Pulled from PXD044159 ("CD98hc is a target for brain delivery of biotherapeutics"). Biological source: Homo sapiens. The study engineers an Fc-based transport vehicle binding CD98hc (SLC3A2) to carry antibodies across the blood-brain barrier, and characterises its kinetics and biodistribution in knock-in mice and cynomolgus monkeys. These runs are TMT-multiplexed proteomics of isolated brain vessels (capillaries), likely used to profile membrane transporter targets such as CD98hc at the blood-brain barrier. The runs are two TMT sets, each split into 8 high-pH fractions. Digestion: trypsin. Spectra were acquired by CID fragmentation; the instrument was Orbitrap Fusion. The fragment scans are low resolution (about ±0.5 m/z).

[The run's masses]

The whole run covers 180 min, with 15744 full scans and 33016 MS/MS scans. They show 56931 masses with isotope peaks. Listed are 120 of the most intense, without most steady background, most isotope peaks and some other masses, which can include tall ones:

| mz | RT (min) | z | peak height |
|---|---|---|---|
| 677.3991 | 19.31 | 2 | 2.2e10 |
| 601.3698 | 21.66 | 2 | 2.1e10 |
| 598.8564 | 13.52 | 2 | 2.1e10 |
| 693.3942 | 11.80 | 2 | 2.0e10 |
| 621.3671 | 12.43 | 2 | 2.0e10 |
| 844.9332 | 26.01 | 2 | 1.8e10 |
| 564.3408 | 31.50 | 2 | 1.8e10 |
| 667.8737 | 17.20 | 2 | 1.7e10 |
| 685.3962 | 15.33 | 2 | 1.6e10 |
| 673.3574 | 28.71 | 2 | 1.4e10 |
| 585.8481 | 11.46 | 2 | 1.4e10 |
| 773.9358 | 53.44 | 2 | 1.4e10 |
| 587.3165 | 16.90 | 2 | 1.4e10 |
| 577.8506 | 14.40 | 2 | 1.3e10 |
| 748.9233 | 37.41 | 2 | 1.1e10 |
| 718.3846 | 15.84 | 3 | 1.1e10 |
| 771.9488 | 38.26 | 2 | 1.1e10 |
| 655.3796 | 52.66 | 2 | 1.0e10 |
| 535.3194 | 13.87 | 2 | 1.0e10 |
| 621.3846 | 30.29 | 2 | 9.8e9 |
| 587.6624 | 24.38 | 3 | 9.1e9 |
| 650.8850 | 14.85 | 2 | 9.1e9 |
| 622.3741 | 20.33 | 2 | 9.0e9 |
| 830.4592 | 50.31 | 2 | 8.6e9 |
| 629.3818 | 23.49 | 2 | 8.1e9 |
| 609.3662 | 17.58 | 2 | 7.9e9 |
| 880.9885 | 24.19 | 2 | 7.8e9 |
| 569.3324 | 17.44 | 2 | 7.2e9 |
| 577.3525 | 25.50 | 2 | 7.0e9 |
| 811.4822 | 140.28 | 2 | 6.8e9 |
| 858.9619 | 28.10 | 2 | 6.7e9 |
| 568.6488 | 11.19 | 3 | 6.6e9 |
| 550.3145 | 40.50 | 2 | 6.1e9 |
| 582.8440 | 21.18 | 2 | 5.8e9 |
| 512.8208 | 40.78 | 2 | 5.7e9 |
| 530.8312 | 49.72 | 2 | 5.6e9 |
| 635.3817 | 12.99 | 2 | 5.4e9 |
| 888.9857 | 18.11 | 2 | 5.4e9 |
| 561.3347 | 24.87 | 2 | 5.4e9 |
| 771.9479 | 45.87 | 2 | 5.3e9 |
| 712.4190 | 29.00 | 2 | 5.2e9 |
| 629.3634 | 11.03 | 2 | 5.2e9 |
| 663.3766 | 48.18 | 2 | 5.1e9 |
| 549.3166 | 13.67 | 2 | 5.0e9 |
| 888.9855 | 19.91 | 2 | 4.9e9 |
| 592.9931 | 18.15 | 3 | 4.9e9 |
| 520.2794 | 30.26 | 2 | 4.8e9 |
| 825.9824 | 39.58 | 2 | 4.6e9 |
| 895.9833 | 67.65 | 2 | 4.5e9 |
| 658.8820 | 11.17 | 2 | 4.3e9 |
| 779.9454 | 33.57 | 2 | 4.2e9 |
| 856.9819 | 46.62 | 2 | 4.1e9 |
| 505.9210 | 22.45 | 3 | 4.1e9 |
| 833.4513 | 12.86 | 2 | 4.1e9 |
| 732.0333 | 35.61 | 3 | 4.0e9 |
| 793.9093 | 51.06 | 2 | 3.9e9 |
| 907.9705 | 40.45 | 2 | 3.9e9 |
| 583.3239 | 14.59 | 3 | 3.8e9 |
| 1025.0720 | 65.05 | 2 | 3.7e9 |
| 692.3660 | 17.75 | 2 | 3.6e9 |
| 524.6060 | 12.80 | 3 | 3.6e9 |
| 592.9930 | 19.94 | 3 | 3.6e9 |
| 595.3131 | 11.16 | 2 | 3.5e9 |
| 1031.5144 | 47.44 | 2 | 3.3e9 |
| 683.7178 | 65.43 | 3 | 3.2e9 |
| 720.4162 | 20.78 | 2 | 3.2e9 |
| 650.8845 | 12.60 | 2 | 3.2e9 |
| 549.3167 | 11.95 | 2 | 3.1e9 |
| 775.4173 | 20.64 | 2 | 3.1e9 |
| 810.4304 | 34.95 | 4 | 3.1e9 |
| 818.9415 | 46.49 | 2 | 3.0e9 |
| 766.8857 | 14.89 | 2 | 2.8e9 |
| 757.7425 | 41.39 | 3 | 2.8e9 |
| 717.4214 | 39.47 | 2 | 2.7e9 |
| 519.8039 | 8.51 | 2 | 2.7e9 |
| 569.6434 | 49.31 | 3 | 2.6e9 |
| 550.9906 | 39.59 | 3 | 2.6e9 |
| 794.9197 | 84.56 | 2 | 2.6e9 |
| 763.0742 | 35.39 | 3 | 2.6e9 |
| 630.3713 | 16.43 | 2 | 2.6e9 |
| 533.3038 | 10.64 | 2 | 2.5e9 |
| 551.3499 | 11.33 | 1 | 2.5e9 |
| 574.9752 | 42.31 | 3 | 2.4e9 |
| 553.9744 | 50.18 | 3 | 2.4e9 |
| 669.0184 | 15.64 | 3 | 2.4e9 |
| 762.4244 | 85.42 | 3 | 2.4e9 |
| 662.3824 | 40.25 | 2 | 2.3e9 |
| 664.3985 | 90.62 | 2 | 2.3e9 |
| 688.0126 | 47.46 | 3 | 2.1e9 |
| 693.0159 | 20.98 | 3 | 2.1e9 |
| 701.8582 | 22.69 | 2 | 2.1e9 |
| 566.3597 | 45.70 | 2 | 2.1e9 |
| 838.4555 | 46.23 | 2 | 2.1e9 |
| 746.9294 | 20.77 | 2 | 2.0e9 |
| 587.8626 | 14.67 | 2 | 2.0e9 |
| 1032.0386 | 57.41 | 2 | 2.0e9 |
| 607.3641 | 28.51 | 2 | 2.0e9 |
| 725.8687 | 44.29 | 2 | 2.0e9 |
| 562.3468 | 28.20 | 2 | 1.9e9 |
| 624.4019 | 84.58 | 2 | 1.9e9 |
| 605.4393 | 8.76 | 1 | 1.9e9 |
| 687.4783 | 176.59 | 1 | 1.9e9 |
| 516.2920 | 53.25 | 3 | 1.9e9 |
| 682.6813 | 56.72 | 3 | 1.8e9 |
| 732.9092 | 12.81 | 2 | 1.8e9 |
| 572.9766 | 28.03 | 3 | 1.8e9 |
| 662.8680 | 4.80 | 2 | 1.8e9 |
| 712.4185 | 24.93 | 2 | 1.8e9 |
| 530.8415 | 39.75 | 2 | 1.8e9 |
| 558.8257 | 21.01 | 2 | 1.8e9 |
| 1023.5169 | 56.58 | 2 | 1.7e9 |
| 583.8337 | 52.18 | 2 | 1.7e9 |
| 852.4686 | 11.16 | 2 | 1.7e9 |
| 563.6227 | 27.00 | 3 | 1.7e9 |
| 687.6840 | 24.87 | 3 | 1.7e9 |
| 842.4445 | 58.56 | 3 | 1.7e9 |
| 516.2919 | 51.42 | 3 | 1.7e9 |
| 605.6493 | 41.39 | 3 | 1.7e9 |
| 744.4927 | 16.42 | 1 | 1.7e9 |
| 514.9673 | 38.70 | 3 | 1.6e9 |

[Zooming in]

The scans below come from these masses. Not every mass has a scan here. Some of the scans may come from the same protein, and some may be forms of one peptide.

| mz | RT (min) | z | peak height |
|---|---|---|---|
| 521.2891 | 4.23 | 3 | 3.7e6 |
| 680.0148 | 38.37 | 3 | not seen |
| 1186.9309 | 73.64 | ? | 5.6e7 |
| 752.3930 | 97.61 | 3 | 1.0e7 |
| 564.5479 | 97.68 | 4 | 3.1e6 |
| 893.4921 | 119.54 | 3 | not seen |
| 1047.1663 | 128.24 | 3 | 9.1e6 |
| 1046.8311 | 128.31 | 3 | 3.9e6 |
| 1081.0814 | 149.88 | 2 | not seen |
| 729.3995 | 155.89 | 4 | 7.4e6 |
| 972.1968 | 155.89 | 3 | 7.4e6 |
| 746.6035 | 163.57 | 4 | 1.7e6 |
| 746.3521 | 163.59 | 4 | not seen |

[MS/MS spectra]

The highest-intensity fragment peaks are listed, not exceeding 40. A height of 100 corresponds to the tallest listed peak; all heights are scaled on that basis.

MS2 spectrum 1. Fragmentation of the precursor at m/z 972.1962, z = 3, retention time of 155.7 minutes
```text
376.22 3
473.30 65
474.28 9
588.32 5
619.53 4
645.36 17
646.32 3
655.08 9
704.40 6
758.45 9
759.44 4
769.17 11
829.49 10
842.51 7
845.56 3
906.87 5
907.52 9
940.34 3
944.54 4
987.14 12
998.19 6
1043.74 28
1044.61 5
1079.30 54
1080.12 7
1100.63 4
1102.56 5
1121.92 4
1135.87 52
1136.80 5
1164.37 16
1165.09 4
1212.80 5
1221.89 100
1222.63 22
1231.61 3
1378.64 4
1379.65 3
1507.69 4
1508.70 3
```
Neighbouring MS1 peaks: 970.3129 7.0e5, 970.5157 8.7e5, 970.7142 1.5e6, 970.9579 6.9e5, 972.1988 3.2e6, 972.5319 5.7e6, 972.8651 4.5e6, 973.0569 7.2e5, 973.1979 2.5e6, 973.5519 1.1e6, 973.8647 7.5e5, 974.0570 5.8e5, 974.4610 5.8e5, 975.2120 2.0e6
Peptide call: [TMT6plex]-TSVQTVVVGHAVEFEC[Carbamidomethyl]LALGDPK[TMT6plex]
Probability correct: 0.99
Interpreted peaks:
mz,ion
376.22,y1+
473.30,y2+
588.32,y3+
758.45,y5+
829.49,y6+
1102.56,y8+
1231.61,y9+
1378.64,y10+
1507.69,y11+
845.56,b6+
944.54,b7+
1100.63,b9+
619.53,b10++
655.08,b11++
704.40,b12++
769.17,b13++
842.51,b14++
906.87,b15++
987.14,b16++
1079.30,b18++
1164.37,b20++
1221.89,b21++
1212.80,b21-H2O++
645.36,y4+ or b4+
1043.74,b17++ or b8+
1135.87,y19++ or b19++
474.28,y2+ iso1
759.44,y5+ iso1
1379.65,y10+ iso1
1508.70,y11+ iso1

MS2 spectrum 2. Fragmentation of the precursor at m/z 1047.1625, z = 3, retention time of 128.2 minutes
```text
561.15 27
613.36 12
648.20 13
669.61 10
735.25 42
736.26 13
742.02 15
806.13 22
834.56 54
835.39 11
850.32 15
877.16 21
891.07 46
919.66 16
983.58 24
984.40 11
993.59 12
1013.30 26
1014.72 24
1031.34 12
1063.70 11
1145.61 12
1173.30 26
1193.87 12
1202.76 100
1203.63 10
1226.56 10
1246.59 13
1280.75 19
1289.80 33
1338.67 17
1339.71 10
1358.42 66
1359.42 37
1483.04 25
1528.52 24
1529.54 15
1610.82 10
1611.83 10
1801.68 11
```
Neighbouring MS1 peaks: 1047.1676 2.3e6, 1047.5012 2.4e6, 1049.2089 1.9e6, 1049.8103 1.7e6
Peptide call: [TMT6plex]-RLDLTYSFLGSQGIGQ[Deamidated]C[Carbamidomethyl]YDSSPC[Carbamidomethyl]ER
Probability correct: 0.65
Other contenders: [TMT6plex]-RLDLTYSFLGSQGIGQC[Carbamidomethyl]YDSSPC[Carbamidomethyl]ER at M+1 (confidence 0.25); [TMT6plex]-RLDLTYSFLGSQ[Deamidated]GIGQC[Carbamidomethyl]YDSSPC[Carbamidomethyl]ER (confidence 0.05)
Interpreted peaks for the first candidate:
mz,ion
561.15,y4+
648.20,y5+
735.25,y6+
850.32,y7+
1013.30,y8+
1173.30,y9+
1359.42,y11+
1801.68,y16+
1031.34,y18++
613.36,b8++
742.02,b11++
1610.82,b12+
806.13,b12++
834.56,b13++
891.07,b14++
919.66,b15++
1145.61,b18++
1202.76,b19++
1246.59,b20++
1289.80,b21++
1483.04,b24++
1338.67,b9+ or b22++
736.26,y6+ iso1
1611.83,b12+ iso1

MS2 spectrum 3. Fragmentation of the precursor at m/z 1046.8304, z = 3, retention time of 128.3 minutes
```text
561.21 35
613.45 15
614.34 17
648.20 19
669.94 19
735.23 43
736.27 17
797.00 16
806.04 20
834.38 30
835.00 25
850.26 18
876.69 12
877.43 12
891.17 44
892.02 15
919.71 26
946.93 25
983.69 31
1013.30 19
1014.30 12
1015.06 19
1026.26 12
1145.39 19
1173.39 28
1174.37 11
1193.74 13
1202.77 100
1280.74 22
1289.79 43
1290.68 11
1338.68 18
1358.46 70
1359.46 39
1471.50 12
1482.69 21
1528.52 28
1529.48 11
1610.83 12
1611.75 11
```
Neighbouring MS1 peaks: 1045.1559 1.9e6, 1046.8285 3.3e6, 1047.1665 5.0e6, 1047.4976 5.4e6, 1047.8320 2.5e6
Peptide call: [TMT6plex]-RLDLTYSFLGSQGIGQC[Carbamidomethyl]YDSSPC[Carbamidomethyl]ER
Probability correct: 0.99
Interpreted peaks:
mz,ion
561.21,y4+
648.20,y5+
735.23,y6+
850.26,y7+
1013.30,y8+
1173.39,y9+
1358.46,y11+
1471.50,y12+
1528.52,y13+
614.34,b3+
613.45,b8++
1338.68,b9+
669.94,b9++
1610.83,b12+
806.04,b12++
834.38,b13++
891.17,b14++
919.71,b15++
983.69,b16++
1145.39,b18++
1202.77,b19++
1289.79,b21++
797.00,b12-H2O++
1193.74,b19-H2O++
1280.74,b21-H2O++
1482.69,b11+ or b24++
1014.30,y8+ iso1
1174.37,y9+ iso1
1359.46,y11+ iso1
1529.48,y13+ iso1
1611.75,b12+ iso1

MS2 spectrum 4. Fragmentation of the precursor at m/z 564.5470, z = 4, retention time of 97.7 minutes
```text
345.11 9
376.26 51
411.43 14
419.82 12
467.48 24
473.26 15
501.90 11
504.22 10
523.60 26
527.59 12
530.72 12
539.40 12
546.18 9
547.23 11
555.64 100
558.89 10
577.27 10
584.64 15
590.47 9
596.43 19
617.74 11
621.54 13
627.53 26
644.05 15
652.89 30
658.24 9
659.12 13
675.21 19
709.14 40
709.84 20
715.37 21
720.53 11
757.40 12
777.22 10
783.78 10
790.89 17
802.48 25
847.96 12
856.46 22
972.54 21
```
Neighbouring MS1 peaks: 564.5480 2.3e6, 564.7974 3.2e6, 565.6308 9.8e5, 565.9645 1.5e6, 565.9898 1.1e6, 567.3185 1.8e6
Peptide call: ITFRPDSADGMLLYNGQK[TMT6plex]
Probability correct: 0.99
Interpreted peaks:
mz,ion
376.26,y1+
504.22,y2+
419.82,y5++
530.72,b10++
596.43,b11++
652.89,b12++
709.14,b13++
790.89,b14++
847.96,b15++

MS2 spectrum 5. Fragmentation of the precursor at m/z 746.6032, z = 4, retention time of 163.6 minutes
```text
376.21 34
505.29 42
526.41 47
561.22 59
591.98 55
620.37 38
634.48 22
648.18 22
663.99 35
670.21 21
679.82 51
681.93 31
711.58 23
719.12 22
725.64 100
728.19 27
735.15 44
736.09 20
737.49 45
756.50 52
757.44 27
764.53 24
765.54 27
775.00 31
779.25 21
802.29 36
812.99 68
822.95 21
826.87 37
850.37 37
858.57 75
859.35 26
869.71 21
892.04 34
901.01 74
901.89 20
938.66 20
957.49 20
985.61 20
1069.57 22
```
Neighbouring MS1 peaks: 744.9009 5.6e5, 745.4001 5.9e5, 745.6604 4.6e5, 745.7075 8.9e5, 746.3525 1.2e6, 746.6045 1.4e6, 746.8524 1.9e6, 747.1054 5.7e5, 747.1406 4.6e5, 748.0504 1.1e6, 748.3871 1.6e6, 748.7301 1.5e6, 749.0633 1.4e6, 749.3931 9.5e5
Peptide call: [TMT6plex]-LDLTYSFLGSQGIGQC[Carbamidomethyl]YDSSPC[Carbamidomethyl]ER at M+1
Probability correct: 0.90
Interpreted peaks:
mz,ion
561.22,y4+
648.18,y5+
735.15,y6+
850.37,y7+
679.82,y11++
901.01,y16++
957.49,y17++
1069.57,b7+
756.50,b12++
812.99,b13++
985.61,b16++
736.09,y6+ iso1

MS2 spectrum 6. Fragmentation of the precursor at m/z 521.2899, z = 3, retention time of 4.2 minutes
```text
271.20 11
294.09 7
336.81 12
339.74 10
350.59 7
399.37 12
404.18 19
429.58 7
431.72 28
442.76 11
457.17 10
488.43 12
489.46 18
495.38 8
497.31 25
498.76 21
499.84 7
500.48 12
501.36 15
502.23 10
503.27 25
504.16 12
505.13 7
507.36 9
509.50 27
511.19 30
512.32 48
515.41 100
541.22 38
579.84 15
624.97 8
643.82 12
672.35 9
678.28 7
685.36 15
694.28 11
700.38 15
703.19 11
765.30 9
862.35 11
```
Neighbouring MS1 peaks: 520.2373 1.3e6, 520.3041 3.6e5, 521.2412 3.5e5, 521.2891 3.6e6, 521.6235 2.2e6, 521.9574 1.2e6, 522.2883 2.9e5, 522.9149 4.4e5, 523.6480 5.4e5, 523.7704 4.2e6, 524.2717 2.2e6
Peptide call: [TMT6plex]-RGGSLPSHHQTR
Probability correct: 0.99
Interpreted peaks:
mz,ion
404.18,y3+
541.22,y4+
271.20,y4++
678.28,y5+
339.74,y5++
765.30,y6+
862.35,y7+
431.72,y7++
488.43,y8++
294.09,b4++
700.38,b5+
350.59,b5++
399.37,b6++
442.76,b7++
511.19,b8++
643.82,b10++
429.58,b10+++
694.28,b11++
685.36,b11-H2O++
672.35,a5+
579.84,b9++ or y11-H2O++
515.41,precursor-H2O+++

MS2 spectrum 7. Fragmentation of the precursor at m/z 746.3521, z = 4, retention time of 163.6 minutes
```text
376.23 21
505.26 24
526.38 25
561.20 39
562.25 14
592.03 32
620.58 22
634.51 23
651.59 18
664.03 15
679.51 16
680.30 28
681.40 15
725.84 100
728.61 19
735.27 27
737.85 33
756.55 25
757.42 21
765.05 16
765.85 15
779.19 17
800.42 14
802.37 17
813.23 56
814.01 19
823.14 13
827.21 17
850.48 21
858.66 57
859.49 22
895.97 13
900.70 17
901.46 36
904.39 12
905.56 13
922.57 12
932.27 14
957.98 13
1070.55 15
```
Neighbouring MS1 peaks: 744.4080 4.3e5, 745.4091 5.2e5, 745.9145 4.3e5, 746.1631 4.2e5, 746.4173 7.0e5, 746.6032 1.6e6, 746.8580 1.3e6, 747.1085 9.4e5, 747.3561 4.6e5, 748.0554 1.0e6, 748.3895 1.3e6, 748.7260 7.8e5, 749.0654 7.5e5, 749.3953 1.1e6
Relative to scan 3, the neutral mass is about 156.09 Da lighter. Recurring here: scan 3's y4+, y6+ and y7+. Shifted by that mass, divided by the ion's charge: that scan's b9++ to 592.03 (b8++ here), b13++ to 756.55 (b12++ here), b14++ to 813.23 (b13++ here), b16++ to 905.56 (b15++ here).
Peptide call: [TMT6plex]-LDLTYSFLGSQGIGQC[Carbamidomethyl]YDSSPC[Carbamidomethyl]ER
Probability correct: 0.90
Interpreted peaks:
mz,ion
561.20,y4+
735.27,y6+
850.48,y7+
765.05,y13++
900.70,y16++
922.57,b6+
592.03,b8++
756.55,b12++
813.23,b13++
905.56,b15++
904.39,b6-H2O+
562.25,y4+ iso1

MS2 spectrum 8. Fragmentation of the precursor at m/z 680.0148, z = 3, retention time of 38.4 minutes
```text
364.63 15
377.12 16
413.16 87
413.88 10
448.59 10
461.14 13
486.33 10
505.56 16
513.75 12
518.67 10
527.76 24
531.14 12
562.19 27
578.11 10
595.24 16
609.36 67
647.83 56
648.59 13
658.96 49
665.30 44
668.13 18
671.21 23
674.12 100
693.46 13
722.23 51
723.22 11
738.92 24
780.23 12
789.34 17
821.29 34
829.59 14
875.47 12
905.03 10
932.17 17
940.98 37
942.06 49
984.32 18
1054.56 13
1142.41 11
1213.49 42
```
Peptide call: [TMT6plex]-VRPQDAGTYVC[Carbamidomethyl]TATNR
Probability correct: 0.99
Interpreted peaks:
mz,ion
461.14,y4+
562.19,y5+
722.23,y6+
821.29,y7+
984.32,y8+
1142.41,y10+
1213.49,y11+
665.30,y12++
413.16,b5++
448.59,b6++
1054.56,b8+
527.76,b8++
609.36,b9++
658.96,b10++
738.92,b11++
789.34,b12++
875.47,b14++
518.67,b8-H2O++
674.12,precursor-H2O+++
723.22,y6+ iso1

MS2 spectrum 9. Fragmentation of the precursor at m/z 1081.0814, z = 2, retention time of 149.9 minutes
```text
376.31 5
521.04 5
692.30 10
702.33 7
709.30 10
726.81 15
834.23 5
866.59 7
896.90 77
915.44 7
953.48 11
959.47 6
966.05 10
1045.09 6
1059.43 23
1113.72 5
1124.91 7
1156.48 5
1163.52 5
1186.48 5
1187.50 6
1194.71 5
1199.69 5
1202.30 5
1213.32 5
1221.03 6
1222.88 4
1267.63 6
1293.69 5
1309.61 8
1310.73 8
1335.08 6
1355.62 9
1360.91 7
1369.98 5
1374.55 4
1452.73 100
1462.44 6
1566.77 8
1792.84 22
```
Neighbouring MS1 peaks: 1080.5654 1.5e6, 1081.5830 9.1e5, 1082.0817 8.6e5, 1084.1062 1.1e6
Peptide call: LAALPENPPAIDWAYYK[TMT6plex]
Probability correct: 0.99
Interpreted peaks:
mz,ion
376.31,y1+
702.33,y3+
959.47,y5+
1187.50,y7+
1355.62,y9+
1452.73,y10+
726.81,y10++
1566.77,y11+
1792.84,y13+
896.90,y13++
953.48,y14++
709.30,b7+
692.30,b7-NH3+

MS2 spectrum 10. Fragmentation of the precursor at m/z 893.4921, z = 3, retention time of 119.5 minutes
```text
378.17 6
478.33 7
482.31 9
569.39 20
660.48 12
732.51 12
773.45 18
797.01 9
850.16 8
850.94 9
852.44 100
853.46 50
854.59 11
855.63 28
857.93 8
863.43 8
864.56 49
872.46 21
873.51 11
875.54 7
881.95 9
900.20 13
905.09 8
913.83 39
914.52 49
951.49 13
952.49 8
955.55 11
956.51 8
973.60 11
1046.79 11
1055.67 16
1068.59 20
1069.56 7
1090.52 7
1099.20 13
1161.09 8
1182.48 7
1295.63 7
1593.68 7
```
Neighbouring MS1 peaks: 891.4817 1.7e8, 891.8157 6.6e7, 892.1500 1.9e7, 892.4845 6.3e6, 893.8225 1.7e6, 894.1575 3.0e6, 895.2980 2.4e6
Peptide call: [TMT6plex]-ETSLIVTIQ[Deamidated]GSGSSHVPSVSPPIR
Probability correct: 0.90
Interpreted peaks:
mz,ion
482.31,y4+
569.39,y5+
378.17,y7++
852.44,y8+
951.49,y9+
732.51,y15++
797.01,y16++
1161.09,y23++
773.45,b5+
872.46,b6+
973.60,b7+
864.56,b15++
913.83,b16++
1055.67,b19++
1099.20,b20++
955.55,b7-H2O+
1068.59,b8-H2O+
855.63,b15-H2O++
905.09,b16-H2O++
1046.79,b19-H2O++
660.48,y13++ or b4+
873.51,b6+ iso1
952.49,y9+ iso1
956.51,b7-H2O+ iso1
1069.56,b8-H2O+ iso1

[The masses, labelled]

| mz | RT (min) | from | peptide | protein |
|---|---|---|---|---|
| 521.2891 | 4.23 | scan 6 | [TMT6plex]-RGGSLPSHHQTR | HSPG2 |
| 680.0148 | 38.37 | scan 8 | [TMT6plex]-VRPQDAGTYVC[Carbamidomethyl]TATNR | HSPG2 |
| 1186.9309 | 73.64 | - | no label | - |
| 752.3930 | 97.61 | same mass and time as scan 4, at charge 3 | ITFRPDSADGMLLYNGQK[TMT6plex] | HSPG2 |
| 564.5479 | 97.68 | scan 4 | ITFRPDSADGMLLYNGQK[TMT6plex] | HSPG2 |
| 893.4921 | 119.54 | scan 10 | [TMT6plex]-ETSLIVTIQ[Deamidated]GSGSSHVPSVSPPIR | HSPG2 |
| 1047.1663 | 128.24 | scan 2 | [TMT6plex]-RLDLTYSFLGSQGIGQ[Deamidated]C[Carbamidomethyl]YDSSPC[Carbamidomethyl]ER (modification uncertain) | HSPG2 |
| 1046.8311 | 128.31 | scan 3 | [TMT6plex]-RLDLTYSFLGSQGIGQC[Carbamidomethyl]YDSSPC[Carbamidomethyl]ER | HSPG2 |
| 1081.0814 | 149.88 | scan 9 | LAALPENPPAIDWAYYK[TMT6plex] | ATP5PD |
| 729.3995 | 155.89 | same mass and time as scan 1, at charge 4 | [TMT6plex]-TSVQTVVVGHAVEFEC[Carbamidomethyl]LALGDPK[TMT6plex] | HSPG2 |
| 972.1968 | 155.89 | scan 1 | [TMT6plex]-TSVQTVVVGHAVEFEC[Carbamidomethyl]LALGDPK[TMT6plex] | HSPG2 |
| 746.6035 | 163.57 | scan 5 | [TMT6plex]-LDLTYSFLGSQGIGQC[Carbamidomethyl]YDSSPC[Carbamidomethyl]ER at M+1 | HSPG2 |
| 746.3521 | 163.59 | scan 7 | [TMT6plex]-LDLTYSFLGSQGIGQC[Carbamidomethyl]YDSSPC[Carbamidomethyl]ER | HSPG2 |

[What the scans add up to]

- Scans 1, 2, 3, 4, 5, 6, 7, 8 and 10: 7 peptides of Basement membrane-specific heparan sulfate proteoglycan core protein (HSPG2, P98160). These scans cover residues 2610-2633, 2763-2774, 3495-3517, 3631-3646, 3690-3707 and 4086-4110 of its 4391 residues.